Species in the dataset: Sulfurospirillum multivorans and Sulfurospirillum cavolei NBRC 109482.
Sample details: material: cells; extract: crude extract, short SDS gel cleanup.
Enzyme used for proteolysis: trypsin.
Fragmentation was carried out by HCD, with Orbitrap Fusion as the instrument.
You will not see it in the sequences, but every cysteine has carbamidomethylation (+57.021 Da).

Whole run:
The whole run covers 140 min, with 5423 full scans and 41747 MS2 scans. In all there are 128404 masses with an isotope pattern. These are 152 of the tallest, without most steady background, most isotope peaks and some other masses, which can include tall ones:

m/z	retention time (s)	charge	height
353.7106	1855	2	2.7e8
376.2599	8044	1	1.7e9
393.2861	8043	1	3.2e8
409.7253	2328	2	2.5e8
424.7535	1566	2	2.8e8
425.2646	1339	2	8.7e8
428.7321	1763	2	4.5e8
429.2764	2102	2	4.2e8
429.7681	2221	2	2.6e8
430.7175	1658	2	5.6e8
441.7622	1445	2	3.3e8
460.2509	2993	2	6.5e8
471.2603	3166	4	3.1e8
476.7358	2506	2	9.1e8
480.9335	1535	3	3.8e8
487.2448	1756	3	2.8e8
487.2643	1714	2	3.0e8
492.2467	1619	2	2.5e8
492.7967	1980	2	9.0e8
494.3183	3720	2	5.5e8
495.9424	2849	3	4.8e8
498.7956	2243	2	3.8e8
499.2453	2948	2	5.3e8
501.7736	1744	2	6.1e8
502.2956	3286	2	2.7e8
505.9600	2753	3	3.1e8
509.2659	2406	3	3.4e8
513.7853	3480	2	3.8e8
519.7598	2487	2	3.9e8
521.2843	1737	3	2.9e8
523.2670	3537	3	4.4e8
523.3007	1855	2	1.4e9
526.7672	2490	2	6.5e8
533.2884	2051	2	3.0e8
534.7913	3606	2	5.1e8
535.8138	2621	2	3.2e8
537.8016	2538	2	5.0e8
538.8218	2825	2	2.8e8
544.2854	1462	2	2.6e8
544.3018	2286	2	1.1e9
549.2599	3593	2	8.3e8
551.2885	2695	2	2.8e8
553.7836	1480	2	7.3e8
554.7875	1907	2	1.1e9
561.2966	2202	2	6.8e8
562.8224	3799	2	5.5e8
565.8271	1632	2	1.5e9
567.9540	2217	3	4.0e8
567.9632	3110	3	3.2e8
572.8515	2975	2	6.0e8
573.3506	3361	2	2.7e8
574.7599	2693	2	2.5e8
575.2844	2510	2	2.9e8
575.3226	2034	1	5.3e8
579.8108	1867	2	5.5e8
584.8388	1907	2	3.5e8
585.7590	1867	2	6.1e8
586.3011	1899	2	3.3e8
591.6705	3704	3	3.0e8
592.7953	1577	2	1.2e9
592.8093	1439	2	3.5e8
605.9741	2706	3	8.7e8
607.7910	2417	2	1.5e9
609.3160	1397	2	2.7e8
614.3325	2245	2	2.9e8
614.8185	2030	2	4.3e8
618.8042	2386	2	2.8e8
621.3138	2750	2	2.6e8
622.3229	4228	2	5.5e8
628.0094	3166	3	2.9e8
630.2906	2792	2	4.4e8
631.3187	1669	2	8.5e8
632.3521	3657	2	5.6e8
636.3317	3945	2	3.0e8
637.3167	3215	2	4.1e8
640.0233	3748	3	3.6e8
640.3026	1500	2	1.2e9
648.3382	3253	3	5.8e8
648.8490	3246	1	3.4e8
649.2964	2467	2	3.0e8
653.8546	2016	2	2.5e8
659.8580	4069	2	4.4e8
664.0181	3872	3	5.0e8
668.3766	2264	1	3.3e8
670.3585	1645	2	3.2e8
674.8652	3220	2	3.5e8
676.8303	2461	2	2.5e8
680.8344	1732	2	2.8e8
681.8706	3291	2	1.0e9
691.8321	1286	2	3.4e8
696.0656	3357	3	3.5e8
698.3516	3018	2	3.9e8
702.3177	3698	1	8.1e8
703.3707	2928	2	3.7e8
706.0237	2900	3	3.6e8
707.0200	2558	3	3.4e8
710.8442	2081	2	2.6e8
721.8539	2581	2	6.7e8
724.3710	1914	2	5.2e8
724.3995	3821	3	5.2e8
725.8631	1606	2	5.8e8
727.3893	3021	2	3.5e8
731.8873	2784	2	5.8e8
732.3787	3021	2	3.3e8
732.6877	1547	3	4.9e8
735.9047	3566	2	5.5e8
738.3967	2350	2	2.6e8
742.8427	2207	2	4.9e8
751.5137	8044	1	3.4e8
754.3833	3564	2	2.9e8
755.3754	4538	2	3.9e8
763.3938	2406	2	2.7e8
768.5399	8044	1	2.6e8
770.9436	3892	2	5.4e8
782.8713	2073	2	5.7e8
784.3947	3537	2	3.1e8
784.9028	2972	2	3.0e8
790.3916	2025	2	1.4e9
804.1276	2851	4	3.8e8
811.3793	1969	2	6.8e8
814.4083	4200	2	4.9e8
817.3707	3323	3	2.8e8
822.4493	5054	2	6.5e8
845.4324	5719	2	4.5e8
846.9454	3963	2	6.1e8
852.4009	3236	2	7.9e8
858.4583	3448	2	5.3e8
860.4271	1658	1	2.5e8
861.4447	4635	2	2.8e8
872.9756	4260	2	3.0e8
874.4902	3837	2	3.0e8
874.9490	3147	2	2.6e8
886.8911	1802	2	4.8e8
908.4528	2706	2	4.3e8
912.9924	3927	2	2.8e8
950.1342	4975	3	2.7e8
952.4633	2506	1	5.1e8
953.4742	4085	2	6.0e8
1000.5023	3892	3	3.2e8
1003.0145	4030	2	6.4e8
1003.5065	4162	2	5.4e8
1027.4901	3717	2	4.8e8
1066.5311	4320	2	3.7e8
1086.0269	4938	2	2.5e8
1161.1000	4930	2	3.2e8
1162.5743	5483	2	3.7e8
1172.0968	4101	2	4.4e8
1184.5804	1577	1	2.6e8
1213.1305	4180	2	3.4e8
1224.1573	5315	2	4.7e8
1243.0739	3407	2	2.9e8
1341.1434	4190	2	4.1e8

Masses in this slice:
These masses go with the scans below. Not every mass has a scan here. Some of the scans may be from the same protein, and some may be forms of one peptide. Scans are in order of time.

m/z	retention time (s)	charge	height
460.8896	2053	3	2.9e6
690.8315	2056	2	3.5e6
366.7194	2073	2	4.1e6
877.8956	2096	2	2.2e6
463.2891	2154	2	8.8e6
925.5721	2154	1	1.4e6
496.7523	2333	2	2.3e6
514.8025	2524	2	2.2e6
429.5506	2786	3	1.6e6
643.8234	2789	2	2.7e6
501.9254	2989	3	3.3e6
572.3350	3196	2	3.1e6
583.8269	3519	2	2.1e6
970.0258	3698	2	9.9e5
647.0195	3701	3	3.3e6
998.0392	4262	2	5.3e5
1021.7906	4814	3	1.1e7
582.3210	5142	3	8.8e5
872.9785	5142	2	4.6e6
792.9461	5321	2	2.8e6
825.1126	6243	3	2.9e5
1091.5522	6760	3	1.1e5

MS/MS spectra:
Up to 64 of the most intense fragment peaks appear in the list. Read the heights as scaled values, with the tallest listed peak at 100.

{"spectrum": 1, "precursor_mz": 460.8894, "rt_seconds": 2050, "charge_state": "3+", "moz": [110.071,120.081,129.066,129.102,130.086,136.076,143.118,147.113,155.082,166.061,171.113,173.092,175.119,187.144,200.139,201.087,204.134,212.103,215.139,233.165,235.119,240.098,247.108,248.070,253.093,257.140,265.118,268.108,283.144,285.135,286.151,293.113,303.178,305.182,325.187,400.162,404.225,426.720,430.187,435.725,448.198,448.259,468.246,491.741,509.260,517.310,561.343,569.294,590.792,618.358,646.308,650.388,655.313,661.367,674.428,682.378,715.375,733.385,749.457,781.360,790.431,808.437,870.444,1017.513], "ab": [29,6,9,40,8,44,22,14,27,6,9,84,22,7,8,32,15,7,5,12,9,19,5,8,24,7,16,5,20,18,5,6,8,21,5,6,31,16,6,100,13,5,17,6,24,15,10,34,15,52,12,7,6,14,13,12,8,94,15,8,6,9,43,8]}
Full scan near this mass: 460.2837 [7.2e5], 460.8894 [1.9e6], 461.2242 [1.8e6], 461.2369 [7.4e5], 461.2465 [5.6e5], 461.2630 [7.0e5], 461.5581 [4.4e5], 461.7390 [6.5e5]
Peak assignments: 175.119 (y1), 303.178 (y2), 404.225 (y3), 517.310 (y4), 618.358 (y5), 733.385 (y6), 870.444 (y7), 435.725 (y7++), 1017.513 (y8), 509.260 (y8++), 590.792 (y9++), 655.313 (y10++), 201.087 (b2), 286.151 (y2-NH3), 715.375 (y6-H2O), 426.720 (y7-H2O++), 646.308 (y10-H2O++), 173.092 (a2), 187.144 (internal TL-CO), 215.139 (internal TL), 253.093 (internal HD), 257.140 (internal FH-CO), 265.118 (internal EY-CO), 285.135 (internal FH), 293.113 (internal EY), 400.162 (internal FHD), 448.198 (internal YFH), 110.071 (immonium H), 120.081 (immonium F), 136.076 (immonium Y)
Proposed peptide: AEYFHDTLTQR, probability 99%
Protein: Protein-disulfide reductase (dsbD, A0AA86AP44)

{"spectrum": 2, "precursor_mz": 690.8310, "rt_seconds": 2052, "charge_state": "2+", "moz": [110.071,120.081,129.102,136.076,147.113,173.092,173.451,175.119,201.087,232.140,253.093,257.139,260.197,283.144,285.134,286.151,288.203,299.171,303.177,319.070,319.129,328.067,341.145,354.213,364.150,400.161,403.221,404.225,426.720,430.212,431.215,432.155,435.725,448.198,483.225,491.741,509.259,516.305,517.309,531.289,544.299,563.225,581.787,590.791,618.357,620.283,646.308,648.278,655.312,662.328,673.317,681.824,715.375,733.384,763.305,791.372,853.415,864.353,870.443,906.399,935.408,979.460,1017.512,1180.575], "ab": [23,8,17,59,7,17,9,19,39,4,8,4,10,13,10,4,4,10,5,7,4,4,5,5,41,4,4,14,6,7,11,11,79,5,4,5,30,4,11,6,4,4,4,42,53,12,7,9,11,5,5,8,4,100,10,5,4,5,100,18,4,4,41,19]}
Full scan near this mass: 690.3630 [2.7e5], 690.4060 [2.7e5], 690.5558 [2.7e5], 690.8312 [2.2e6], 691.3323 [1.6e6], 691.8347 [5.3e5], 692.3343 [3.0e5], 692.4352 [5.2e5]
Same neutral mass as scan 1, at another charge and at about the same time. Shared peaks include scan 1's y5, y6, y7, y7++, y8, y8++, y9++ and y10++.
Peak assignments: 175.119 (y1), 303.177 (y2), 404.225 (y3), 517.309 (y4), 618.357 (y5), 733.384 (y6), 870.443 (y7), 435.725 (y7++), 1017.512 (y8), 509.259 (y8++), 1180.575 (y9), 590.791 (y9++), 655.312 (y10++), 201.087 (b2), 364.150 (b3), 648.278 (b5), 763.305 (b6), 864.353 (b7), 286.151 (y2-NH3), 715.375 (y6-H2O), 853.415 (y7-NH3), 426.720 (y7-H2O++), 581.787 (y9-H2O++), 646.308 (y10-H2O++), 173.092 (a2), 620.283 (a5), 681.824 (precursor-H2O++), 253.093 (internal HD), 257.139 (internal FH-CO), 285.134 (internal FH), 400.161 (internal FHD), 431.215 (internal DTLT), 448.198 (internal YFH), 563.225 (internal YFHD), 110.071 (immonium H), 120.081 (immonium F), 136.076 (immonium Y)
Proposed peptide: AEYFHDTLTQR, probability 99%
Protein: Protein-disulfide reductase (dsbD, A0AA86AP44)

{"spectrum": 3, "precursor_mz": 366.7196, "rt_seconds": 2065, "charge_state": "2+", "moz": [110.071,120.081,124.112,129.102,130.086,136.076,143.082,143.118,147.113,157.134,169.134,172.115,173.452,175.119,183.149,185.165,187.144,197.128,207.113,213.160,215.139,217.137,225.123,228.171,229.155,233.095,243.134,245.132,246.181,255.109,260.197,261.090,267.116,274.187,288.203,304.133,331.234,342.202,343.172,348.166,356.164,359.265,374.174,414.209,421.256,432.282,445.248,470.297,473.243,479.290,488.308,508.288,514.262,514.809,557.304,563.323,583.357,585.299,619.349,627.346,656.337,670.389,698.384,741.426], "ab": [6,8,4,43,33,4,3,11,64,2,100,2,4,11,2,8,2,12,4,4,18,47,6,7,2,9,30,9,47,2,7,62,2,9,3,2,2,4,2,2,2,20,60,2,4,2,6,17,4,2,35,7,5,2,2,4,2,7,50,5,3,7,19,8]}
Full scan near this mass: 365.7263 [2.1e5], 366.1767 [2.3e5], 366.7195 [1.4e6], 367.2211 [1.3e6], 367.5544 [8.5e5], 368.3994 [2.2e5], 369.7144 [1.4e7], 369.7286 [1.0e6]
Peak assignments: -
Proposed peptide: none found

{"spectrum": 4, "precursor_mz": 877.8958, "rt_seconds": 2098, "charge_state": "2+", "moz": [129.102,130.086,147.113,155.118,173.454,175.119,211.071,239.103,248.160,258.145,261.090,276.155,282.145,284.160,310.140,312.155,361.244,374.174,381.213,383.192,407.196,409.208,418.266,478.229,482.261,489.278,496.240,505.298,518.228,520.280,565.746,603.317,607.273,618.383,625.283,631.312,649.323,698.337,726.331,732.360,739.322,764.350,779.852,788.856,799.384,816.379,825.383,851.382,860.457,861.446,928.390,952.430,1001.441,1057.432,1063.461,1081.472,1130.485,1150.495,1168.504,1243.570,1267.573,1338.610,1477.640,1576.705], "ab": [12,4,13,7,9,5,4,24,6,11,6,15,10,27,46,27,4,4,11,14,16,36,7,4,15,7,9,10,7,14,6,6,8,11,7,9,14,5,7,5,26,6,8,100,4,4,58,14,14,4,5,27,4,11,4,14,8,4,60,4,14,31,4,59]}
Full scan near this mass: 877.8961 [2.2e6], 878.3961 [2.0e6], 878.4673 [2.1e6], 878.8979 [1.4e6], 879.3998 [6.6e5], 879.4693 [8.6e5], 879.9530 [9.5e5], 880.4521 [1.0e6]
Peak assignments: -
Proposed peptide: unknown

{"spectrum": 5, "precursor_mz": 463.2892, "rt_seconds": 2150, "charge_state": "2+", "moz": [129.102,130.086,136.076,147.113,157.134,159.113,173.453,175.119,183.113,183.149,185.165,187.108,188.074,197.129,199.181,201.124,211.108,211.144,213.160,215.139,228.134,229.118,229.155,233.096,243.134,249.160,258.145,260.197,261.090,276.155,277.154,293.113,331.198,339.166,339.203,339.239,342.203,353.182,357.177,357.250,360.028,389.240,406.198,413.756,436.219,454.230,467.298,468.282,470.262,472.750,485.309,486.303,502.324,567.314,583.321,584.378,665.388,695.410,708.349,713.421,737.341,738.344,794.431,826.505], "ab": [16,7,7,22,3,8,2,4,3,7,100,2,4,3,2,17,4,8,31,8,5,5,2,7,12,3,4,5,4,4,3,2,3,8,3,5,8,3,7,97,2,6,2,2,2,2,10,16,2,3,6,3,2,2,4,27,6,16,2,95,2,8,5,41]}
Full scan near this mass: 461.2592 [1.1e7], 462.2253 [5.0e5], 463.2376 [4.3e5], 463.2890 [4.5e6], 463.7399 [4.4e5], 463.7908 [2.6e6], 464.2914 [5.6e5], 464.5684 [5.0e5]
Peak assignments: 147.113 (y1), 260.197 (y2), 357.250 (y3), 485.309 (y4), 584.378 (y5), 713.421 (y6), 826.505 (y7), 413.756 (y7++), 213.160 (b2), 342.203 (b3), 129.102 (y1-H2O), 130.086 (y1-NH3), 339.239 (y3-H2O), 467.298 (y4-H2O), 468.282 (y4-NH3), 695.410 (y6-H2O), 185.165 (a2), 183.149 (internal PL-CO), 201.124 (internal EV-CO), 211.108 (internal EV-H2O), 211.144 (internal PL), 215.139 (internal LE-CO), 228.134 (internal VQ), 229.118 (internal EV), 243.134 (internal LE), 339.166 (internal EVQ-H2O), 339.203 (internal QPL), 357.177 (internal EVQ), 454.230 (internal EVQP), 470.262 (internal LEVQ)
Proposed peptide: VLEVQPLK, probability 99%
Protein: Septum site-determining protein minC (SMUL_0322, A0AA86AJC8)
Likely interfering peptide: MEYIIEK (2+), giving 261.090 (b2), 276.155 (y2), 389.240 (y3), 502.324 (y4), 665.388 (y5), 794.431 (y6)

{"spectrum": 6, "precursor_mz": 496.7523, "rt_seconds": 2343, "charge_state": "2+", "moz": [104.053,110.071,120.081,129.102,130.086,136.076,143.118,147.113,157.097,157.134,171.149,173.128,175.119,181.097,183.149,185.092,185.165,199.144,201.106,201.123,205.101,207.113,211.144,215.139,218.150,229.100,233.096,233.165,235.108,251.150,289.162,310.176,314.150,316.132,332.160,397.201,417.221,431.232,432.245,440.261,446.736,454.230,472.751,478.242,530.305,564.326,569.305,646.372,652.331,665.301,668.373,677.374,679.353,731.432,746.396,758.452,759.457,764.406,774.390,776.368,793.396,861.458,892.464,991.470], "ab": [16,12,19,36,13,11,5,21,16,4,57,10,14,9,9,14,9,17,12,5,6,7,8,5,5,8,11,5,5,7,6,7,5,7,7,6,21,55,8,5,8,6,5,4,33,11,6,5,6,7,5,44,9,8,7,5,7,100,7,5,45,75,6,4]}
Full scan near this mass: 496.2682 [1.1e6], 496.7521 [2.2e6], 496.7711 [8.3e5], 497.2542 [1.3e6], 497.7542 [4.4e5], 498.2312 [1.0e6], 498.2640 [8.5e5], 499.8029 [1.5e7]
Peak assignments: 175.119 (y1), 289.162 (y2), 417.221 (y3), 530.305 (y4), 677.374 (y5), 764.406 (y6), 861.458 (y7), 431.232 (y7++), 229.100 (b2), 316.132 (b3), 746.396 (y6-H2O), 201.106 (a2), 157.097 (internal PS-CO), 185.092 (internal PS), 207.113 (internal SF-CO), 235.108 (internal SF), 314.150 (internal PSF-H2O), 332.160 (internal PSF), 104.053 (immonium M), 120.081 (immonium F)
Proposed peptide: MPSFIQNR, probability 99%
Protein: Protein-disulfide reductase (dsbD, A0AA86AP44)

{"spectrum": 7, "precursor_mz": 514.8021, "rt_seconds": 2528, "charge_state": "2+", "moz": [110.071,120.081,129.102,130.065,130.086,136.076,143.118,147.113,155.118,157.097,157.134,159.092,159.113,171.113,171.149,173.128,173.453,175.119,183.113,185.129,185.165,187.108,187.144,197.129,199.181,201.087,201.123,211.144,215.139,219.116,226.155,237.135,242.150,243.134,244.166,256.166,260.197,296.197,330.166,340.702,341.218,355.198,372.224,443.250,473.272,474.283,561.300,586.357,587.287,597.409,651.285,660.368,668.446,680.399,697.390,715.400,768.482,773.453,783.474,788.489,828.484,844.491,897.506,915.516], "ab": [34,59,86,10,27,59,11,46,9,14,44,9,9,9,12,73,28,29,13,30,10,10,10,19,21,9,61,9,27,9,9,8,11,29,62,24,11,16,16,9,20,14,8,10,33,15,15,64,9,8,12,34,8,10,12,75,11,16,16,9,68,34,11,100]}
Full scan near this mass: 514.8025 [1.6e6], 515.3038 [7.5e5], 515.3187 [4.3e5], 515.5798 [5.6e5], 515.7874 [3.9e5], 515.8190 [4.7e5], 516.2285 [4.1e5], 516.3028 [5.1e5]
Peak assignments: 147.113 (y1), 244.166 (y2), 372.224 (y3), 473.272 (y4), 586.357 (y5), 715.400 (y6), 828.484 (y7), 915.516 (y8), 201.123 (b2), 443.250 (b4), 129.102 (y1-H2O), 130.086 (y1-NH3), 226.155 (y2-H2O), 355.198 (y3-NH3), 697.390 (y6-H2O), 897.506 (y8-H2O), 183.113 (b2-H2O), 296.197 (b3-H2O), 173.128 (a2), 187.144 (internal LT-CO), 197.129 (internal LT-H2O), 215.139 (internal LT), 243.134 (internal LE), 330.166 (internal SLE)
Proposed peptide: ISLELTQPK, probability 99%
Protein: Protein-disulfide reductase (dsbD, A0AA86AP44)

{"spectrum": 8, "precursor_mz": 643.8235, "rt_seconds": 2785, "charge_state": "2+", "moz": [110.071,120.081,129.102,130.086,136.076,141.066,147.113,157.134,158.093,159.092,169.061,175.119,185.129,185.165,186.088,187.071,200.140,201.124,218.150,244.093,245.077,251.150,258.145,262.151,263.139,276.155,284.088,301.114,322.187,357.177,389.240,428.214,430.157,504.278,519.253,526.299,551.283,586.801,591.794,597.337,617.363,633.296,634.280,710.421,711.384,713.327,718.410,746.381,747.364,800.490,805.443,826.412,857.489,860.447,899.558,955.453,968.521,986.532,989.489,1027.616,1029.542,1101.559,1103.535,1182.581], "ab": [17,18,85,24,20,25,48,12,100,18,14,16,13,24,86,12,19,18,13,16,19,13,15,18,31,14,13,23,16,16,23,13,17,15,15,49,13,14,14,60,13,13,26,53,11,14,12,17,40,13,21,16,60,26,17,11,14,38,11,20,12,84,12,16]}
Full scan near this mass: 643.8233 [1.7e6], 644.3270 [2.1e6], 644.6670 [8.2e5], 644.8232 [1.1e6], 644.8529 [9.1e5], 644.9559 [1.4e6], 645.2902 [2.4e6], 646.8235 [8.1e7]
Peak assignments: 147.113 (y1), 276.155 (y2), 389.240 (y3), 526.299 (y4), 597.337 (y5), 710.421 (y6), 857.489 (y7), 986.532 (y8), 1101.559 (y9), 551.283 (y9++), 586.801 (y10++), 186.088 (b2), 301.114 (b3), 430.157 (b4), 129.102 (y1-H2O), 130.086 (y1-NH3), 258.145 (y2-H2O), 968.521 (y8-H2O), 169.061 (b2-NH3), 284.088 (b3-NH3), 158.093 (a2), 157.134 (internal LA-CO), 185.129 (internal LA), 187.071 (internal AD), 245.077 (internal DE), 251.150 (internal HL), 322.187 (internal LAH), 110.071 (immonium H), 120.081 (immonium F)
Proposed peptide: NADEFLAHLEK, probability 99%
Protein: Protein-disulfide reductase (dsbD, A0AA86AP44)

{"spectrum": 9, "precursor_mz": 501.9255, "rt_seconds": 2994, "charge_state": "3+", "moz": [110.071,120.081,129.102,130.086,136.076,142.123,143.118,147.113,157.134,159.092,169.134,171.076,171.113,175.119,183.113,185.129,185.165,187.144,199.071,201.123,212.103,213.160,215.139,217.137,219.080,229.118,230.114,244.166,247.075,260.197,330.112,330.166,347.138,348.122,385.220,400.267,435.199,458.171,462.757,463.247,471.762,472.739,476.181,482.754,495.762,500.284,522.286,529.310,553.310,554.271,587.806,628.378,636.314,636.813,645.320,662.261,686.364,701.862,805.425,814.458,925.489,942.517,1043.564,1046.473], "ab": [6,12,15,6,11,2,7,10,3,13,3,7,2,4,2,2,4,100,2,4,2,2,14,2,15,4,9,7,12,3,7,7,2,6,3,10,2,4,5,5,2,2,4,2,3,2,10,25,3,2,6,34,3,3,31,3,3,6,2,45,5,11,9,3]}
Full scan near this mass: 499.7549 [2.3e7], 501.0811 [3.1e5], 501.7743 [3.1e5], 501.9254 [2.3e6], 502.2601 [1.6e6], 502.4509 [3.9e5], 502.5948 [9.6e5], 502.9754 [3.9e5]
Peak assignments: 147.113 (y1), 244.166 (y2), 400.267 (y3), 529.310 (y4), 628.378 (y5), 814.458 (y6), 942.517 (y7), 471.762 (y7++), 1043.564 (y8), 522.286 (y8++), 587.806 (y9++), 645.320 (y10++), 701.862 (y11++), 215.139 (b2), 330.166 (b3), 129.102 (y1-H2O), 130.086 (y1-NH3), 925.489 (y7-NH3), 462.757 (y7-H2O++), 463.247 (y7-NH3++), 636.314 (y10-H2O++), 636.813 (y10-NH3++), 187.144 (a2), 201.123 (internal LD-CO), 212.103 (internal TQ-H2O), 219.080 (internal DM-CO), 229.118 (internal LD), 230.114 (internal TQ), 247.075 (internal DM), 330.112 (internal DMT-H2O), 348.122 (internal DMT), 385.220 (internal VER), 476.181 (internal DMTQ), 159.092 (immonium W)
Proposed peptide: TLDMTQWVERPK, probability 99%
Protein: Protein-disulfide reductase (dsbD, A0AA86AP44)

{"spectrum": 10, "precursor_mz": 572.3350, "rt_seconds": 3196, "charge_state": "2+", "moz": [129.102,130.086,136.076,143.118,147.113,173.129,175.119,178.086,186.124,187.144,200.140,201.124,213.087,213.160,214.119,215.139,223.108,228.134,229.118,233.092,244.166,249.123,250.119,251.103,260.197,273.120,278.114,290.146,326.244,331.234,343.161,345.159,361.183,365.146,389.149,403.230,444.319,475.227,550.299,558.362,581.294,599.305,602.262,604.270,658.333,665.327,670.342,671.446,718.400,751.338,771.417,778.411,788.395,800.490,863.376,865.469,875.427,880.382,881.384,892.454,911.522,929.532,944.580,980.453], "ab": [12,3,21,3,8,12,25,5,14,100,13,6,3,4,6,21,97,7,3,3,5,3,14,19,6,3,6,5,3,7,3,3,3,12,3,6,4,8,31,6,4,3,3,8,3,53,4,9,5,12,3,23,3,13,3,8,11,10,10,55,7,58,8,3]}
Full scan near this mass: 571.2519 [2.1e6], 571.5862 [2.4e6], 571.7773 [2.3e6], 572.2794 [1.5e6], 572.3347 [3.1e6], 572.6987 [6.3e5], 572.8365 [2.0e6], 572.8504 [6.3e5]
Peak assignments: 147.113 (y1), 260.197 (y2), 331.234 (y3), 444.319 (y4), 558.362 (y5), 671.446 (y6), 800.490 (y7), 929.532 (y8), 215.139 (b2), 129.102 (y1-H2O), 130.086 (y1-NH3), 911.522 (y8-H2O), 187.144 (a2)
Proposed peptide: TIEELNLALK, probability 99%
Protein: Protein-disulfide reductase (dsbD, A0AA86AP44)
Likely interfering peptide: SYNIDFIDR (2+), giving 175.119 (y1), 251.103 (b2), 290.146 (y2), 365.146 (b3), 403.230 (y3), 550.299 (y4), 665.327 (y5), 778.411 (y6), 892.454 (y7)

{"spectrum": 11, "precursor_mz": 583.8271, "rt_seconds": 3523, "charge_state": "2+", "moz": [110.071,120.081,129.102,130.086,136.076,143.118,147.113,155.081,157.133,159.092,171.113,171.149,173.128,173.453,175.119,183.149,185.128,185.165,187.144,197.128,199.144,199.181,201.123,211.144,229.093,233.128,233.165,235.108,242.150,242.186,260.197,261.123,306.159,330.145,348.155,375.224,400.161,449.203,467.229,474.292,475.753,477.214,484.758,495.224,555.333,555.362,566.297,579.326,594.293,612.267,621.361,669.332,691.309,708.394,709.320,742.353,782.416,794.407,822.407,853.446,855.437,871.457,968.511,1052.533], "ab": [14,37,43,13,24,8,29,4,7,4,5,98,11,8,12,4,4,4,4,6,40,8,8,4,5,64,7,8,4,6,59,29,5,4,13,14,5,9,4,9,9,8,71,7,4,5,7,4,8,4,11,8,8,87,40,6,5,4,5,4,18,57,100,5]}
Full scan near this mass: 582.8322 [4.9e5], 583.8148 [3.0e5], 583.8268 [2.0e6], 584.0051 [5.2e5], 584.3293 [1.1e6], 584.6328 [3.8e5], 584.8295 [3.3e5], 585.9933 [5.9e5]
Peak assignments: 147.113 (y1), 260.197 (y2), 375.224 (y3), 474.292 (y4), 621.361 (y5), 708.394 (y6), 871.457 (y7), 968.511 (y8), 484.758 (y8++), 199.144 (b2), 129.102 (y1-H2O), 130.086 (y1-NH3), 242.186 (y2-H2O), 853.446 (y7-H2O), 475.753 (y8-H2O++), 171.149 (a2), 197.128 (internal VP), 233.128 (internal PY-CO), 235.108 (internal SF), 261.123 (internal PY), 330.145 (internal PYS-H2O), 348.155 (internal PYS), 449.203 (internal SFVD), 495.224 (internal PYSF), 594.293 (internal PYSFV), 709.320 (internal PYSFVD), 120.081 (immonium F), 136.076 (immonium Y)
Proposed peptide: VVPYSFVDLK, probability 99%
Protein: ArsC family protein (SMUL_2795, A0AA86AP13)

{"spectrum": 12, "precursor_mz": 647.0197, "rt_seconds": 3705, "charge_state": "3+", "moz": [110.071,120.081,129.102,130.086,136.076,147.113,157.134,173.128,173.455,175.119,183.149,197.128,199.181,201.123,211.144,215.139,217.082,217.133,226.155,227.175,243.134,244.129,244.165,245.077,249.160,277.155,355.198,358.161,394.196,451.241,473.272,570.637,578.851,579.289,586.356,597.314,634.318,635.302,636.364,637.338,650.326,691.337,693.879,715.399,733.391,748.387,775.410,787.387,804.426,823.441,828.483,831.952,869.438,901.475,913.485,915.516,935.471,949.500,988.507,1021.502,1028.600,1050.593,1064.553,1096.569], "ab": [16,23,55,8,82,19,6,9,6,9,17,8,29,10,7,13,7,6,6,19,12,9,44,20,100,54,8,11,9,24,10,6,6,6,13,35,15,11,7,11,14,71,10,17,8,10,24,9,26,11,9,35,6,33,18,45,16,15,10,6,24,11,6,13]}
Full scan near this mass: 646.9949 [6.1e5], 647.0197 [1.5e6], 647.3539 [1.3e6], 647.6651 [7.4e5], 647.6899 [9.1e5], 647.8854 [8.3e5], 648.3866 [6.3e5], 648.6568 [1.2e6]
Against scan 7, this peptide measures about 910.45 Da heavier. Recurring here: that scan's y1, y2, y4, y5, y6, y7 and y8.
Peak assignments: 147.113 (y1), 244.165 (y2), 473.272 (y4), 586.356 (y5), 715.399 (y6), 828.483 (y7), 915.516 (y8), 1028.600 (y9), 578.851 (y10++), 636.364 (y11++), 693.879 (y12++), 775.410 (y13++), 831.952 (y14++), 913.485 (y15++), 277.155 (b2), 129.102 (y1-H2O), 130.086 (y1-NH3), 226.155 (y2-H2O), 355.198 (y3-NH3), 823.441 (y14-NH3++), 249.160 (a2), 173.128 (internal IS-CO), 197.128 (internal LT-H2O), 201.123 (internal IS), 215.139 (internal LT), 243.134 (internal LE), 244.129 (internal DK), 136.076 (immonium Y)
Proposed peptide: IYLYDDKISLELTQPK, probability 99%
Protein: Protein-disulfide reductase (dsbD, A0AA86AP44)

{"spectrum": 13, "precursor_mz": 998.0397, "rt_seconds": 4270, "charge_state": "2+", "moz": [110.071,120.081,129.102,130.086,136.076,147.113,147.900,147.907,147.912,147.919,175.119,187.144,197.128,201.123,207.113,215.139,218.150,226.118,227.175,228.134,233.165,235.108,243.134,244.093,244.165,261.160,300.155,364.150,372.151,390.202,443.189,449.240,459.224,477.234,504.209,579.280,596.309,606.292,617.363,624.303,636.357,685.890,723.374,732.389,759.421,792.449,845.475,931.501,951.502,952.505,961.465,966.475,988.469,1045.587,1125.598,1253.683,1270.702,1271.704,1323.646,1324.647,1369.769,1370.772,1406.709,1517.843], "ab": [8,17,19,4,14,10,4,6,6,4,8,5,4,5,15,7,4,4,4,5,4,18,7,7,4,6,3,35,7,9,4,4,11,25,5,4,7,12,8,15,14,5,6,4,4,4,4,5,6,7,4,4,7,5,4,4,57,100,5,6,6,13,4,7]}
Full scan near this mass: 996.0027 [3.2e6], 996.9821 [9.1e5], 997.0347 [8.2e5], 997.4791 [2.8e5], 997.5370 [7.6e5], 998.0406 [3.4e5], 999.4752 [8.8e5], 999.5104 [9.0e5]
Peak assignments: 147.113 (y1), 617.363 (y5), 732.389 (y6), 845.475 (y7), 1045.587 (y9), 1270.702 (y11), 1369.769 (y12), 235.108 (b2), 364.150 (b3), 477.234 (b4), 624.303 (b5), 723.374 (b6), 129.102 (y1-H2O), 130.086 (y1-NH3), 1253.683 (y11-NH3), 459.224 (b4-H2O), 606.292 (b5-H2O), 207.113 (a2), 449.240 (a4), 596.309 (a5), 197.128 (internal VP), 201.123 (internal SL), 215.139 (internal EL-CO), 226.118 (internal PQ), 227.175 (internal LL), 233.165 (internal LF-CO), 243.134 (internal EL), 244.093 (internal NE), 261.160 (internal LF), 390.202 (internal FEL), 120.081 (immonium F), 1271.704 (y11 M+1), 1370.772 (y12 M+1)
Proposed peptide: SFELFVPQSLLDNEVKK selected as M+2, probability 95% or SFELFVPQ(+0.98)SLLDNEVKK selected as M+1, probability 5%
Protein: Protein-disulfide reductase (dsbD, A0AA86AP44)

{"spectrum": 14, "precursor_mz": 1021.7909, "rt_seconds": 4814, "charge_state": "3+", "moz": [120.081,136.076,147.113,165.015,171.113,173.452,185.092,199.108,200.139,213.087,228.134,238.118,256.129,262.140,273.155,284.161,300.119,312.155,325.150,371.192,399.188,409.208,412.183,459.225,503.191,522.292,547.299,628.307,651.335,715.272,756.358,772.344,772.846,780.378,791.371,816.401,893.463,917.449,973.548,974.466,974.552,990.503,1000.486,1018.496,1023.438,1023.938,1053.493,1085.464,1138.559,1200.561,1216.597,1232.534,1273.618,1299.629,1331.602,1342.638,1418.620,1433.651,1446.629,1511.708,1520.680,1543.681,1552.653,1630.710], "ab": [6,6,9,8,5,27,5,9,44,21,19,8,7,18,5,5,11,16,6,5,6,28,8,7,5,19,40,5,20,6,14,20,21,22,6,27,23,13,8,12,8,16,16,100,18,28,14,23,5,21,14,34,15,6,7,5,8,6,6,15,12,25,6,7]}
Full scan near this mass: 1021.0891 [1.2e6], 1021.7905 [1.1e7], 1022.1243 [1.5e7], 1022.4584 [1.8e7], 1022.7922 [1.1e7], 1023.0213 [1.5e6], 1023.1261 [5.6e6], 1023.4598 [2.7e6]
Peak assignments: -
Proposed peptide: unassigned

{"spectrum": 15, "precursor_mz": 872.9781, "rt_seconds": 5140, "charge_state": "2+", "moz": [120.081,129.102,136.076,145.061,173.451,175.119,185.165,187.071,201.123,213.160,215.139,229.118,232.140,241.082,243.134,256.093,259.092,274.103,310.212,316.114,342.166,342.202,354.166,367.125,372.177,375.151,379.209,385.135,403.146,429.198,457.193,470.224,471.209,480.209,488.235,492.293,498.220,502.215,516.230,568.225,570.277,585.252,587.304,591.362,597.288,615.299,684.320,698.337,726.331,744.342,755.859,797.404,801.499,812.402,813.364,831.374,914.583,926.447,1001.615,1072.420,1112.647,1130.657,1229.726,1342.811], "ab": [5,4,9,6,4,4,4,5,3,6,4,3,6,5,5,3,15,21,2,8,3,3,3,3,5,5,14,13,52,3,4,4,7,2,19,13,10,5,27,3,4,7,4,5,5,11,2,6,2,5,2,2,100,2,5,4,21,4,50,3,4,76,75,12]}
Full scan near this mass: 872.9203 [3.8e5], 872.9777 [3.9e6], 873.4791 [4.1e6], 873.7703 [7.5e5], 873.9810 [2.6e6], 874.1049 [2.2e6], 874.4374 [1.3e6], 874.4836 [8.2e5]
Peak assignments: 175.119 (y1), 232.140 (y2), 379.209 (y3), 492.293 (y4), 591.362 (y5), 801.499 (y7), 914.583 (y8), 1001.615 (y9), 1130.657 (y10), 1229.726 (y11), 1342.811 (y12), 145.061 (b2), 274.103 (b3), 403.146 (b4), 516.230 (b5), 615.299 (b6), 744.342 (b7), 831.374 (b8), 1112.647 (y10-H2O), 256.093 (b3-H2O), 385.135 (b4-H2O), 498.220 (b5-H2O), 597.288 (b6-H2O), 726.331 (b7-H2O), 813.364 (b8-H2O), 926.447 (b9-H2O), 375.151 (a4), 488.235 (a5), 587.304 (a6), 185.165 (internal IV-CO), 187.071 (internal GE), 201.123 (internal SL), 213.160 (internal IV), 215.139 (internal EI-CO), 229.118 (internal VE), 241.082 (internal EE-H2O), 243.134 (internal EI), 259.092 (internal EE), 310.212 (internal PIV), 316.114 (internal GEE), 342.202 (internal EIV), 354.166 (internal EEI-H2O), 372.177 (internal EEI), 429.198 (internal GEEI), 120.081 (immonium F)
Proposed peptide: SGEEIVESLPIVIFGR, probability 99%
Protein: Septum site-determining protein minC (SMUL_0322, A0AA86AJC8)

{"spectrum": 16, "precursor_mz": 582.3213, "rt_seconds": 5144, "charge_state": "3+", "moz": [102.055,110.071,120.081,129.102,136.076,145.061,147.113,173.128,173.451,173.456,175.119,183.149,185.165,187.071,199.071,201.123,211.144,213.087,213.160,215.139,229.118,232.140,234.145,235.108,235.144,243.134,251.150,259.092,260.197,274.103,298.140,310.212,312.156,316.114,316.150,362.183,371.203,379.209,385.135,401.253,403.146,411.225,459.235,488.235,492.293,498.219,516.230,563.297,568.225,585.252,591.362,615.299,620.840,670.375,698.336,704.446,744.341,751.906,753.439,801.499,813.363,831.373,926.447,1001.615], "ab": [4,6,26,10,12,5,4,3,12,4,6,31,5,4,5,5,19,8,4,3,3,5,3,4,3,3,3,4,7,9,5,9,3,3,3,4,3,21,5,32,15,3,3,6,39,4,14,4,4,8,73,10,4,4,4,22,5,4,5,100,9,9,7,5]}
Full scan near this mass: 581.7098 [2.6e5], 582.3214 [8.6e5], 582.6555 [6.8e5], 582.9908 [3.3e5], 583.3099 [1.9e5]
The same neutral mass as scan 15, in a different charge state and at about the same time. Shared peaks include that scan's b8, y1, y2, y3, y4, y5, y7 and y9.
Peak assignments: 175.119 (y1), 232.140 (y2), 379.209 (y3), 492.293 (y4), 591.362 (y5), 704.446 (y6), 801.499 (y7), 401.253 (y7++), 1001.615 (y9), 145.061 (b2), 274.103 (b3), 403.146 (b4), 516.230 (b5), 615.299 (b6), 744.341 (b7), 831.373 (b8), 362.183 (y3-NH3), 385.135 (b4-H2O), 498.219 (b5-H2O), 813.363 (b8-H2O), 926.447 (b9-H2O), 488.235 (a5), 173.128 (internal SL-CO), 183.149 (internal LP-CO), 185.165 (internal IV-CO), 187.071 (internal GE), 201.123 (internal SL), 211.144 (internal LP), 213.160 (internal IV), 215.139 (internal EI-CO), 229.118 (internal VE), 243.134 (internal EI), 259.092 (internal EE), 298.140 (internal VES-H2O), 310.212 (internal PIV), 316.114 (internal GEE), 316.150 (internal VES), 102.055 (immonium E), 120.081 (immonium F)
Proposed peptide: SGEEIVESLPIVIFGR, probability 99%
Protein: Septum site-determining protein minC (SMUL_0322, A0AA86AJC8)

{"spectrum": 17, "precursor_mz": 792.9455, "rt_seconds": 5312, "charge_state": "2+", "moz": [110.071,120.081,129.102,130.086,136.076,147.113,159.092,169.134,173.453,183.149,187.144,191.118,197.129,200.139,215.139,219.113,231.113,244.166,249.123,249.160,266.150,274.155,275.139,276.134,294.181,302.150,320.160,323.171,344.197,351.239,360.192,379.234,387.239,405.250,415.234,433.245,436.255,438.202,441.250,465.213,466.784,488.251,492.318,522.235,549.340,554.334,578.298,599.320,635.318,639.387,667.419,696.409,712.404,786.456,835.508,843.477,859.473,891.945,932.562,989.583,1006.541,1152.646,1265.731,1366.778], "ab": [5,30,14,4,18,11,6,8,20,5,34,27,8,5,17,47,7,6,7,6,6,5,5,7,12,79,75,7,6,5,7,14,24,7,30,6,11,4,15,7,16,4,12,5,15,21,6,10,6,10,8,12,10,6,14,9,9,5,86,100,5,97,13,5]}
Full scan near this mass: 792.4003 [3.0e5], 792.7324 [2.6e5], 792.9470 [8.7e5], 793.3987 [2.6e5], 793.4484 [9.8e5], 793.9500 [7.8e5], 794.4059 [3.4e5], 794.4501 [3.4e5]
Peak assignments: 147.113 (y1), 294.181 (y2), 441.250 (y3), 554.334 (y4), 667.419 (y5), 835.508 (y7), 932.562 (y8), 466.784 (y8++), 989.583 (y9), 1152.646 (y10), 1265.731 (y11), 1366.778 (y12), 219.113 (b2), 320.160 (b3), 433.245 (b4), 129.102 (y1-H2O), 130.086 (y1-NH3), 302.150 (b3-H2O), 415.234 (b4-H2O), 578.298 (b5-H2O), 635.318 (b6-H2O), 191.118 (a2), 405.250 (a4), 187.144 (internal TI-CO), 197.129 (internal TI-H2O), 215.139 (internal TI), 231.113 (internal FT-H2O), 249.123 (internal FT), 266.150 (internal PPA), 323.171 (internal GPPA), 379.234 (internal PPAI), 492.318 (internal PPAIL), 639.387 (internal PPAILF), 120.081 (immonium F), 136.076 (immonium Y)
Proposed peptide: AFTIYGPPAILFFK, probability 99%
Protein: Protein-disulfide reductase (dsbD, A0AA86AP44)

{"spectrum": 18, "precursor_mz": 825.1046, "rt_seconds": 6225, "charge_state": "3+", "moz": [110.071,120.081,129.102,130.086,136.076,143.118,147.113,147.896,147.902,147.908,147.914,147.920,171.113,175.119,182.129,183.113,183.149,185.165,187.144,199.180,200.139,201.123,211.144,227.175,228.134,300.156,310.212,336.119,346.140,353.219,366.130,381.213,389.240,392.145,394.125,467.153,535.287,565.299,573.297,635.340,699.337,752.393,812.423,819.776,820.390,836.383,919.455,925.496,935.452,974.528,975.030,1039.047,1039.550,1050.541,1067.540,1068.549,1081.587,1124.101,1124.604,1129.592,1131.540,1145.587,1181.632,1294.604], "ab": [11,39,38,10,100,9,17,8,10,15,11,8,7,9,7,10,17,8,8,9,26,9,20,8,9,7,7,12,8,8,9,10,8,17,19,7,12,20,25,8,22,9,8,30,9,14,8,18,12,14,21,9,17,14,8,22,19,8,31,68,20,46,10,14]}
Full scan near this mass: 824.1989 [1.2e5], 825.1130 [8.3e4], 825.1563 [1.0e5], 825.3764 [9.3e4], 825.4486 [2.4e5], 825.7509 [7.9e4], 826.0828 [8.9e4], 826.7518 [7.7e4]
Peak assignments: -
Proposed peptide: unidentified

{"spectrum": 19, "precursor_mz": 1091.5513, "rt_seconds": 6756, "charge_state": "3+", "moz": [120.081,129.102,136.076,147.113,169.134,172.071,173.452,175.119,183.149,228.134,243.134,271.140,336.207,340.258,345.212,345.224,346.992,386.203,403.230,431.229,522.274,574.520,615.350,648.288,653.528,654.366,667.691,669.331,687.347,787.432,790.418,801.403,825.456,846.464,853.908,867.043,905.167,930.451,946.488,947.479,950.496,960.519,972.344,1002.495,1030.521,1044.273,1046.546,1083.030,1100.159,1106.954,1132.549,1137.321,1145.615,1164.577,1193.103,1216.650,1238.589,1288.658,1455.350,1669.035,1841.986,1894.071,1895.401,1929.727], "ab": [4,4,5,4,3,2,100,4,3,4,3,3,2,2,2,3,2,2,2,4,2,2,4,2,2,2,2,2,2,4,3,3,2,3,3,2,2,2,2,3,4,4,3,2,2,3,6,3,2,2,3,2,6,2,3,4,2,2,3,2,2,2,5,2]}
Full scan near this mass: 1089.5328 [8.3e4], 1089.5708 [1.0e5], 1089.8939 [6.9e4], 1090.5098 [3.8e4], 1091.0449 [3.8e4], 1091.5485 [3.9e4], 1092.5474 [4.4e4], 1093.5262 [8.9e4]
Peak assignments: -
Proposed peptide: unidentified

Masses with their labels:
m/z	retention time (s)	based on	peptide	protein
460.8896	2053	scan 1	AEYFHDTLTQR	dsbD
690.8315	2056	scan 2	AEYFHDTLTQR	dsbD
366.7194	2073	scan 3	unlabelled	-
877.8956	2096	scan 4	unlabelled	-
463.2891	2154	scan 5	VLEVQPLK	Septum site-determining protein minC (A0AA86AJC8)
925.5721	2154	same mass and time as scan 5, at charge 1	VLEVQPLK	Septum site-determining protein minC (A0AA86AJC8)
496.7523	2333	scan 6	MPSFIQNR	dsbD
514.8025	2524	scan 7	ISLELTQPK	dsbD
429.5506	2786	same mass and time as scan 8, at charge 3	NADEFLAHLEK	dsbD
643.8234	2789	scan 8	NADEFLAHLEK	dsbD
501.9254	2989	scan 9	TLDMTQWVERPK	dsbD
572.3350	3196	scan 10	TIEELNLALK	dsbD
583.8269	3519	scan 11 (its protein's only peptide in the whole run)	VVPYSFVDLK	ArsC family protein (A0AA86AP13) (rests on one peptide)
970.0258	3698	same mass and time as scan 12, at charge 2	IYLYDDKISLELTQPK	dsbD
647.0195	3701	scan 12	IYLYDDKISLELTQPK	dsbD
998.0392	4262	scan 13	SFELFVPQSLLDNEVKK selected as M+2	dsbD
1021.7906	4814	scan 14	unlabelled	-
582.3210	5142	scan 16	SGEEIVESLPIVIFGR	Septum site-determining protein minC (A0AA86AJC8)
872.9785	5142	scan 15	SGEEIVESLPIVIFGR	Septum site-determining protein minC (A0AA86AJC8)
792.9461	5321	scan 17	AFTIYGPPAILFFK	dsbD
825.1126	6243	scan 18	unlabelled	-
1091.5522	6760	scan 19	unlabelled	-

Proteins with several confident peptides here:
- Scans 1, 2, 6, 7, 8, 9, 10, 12, 13 and 17: 9 peptides of Protein-disulfide reductase (dsbD, A0AA86AP44). These scans cover residues 54-92, 94-110, 268-275, 471-480, 538-551 and 566-576 of its 579 residues.
- Scans 5, 15 and 16: 2 peptides of Septum site-determining protein minC (SMUL_0322, A0AA86AJC8). These scans cover residues 87-94 and 108-123 of its 197 residues.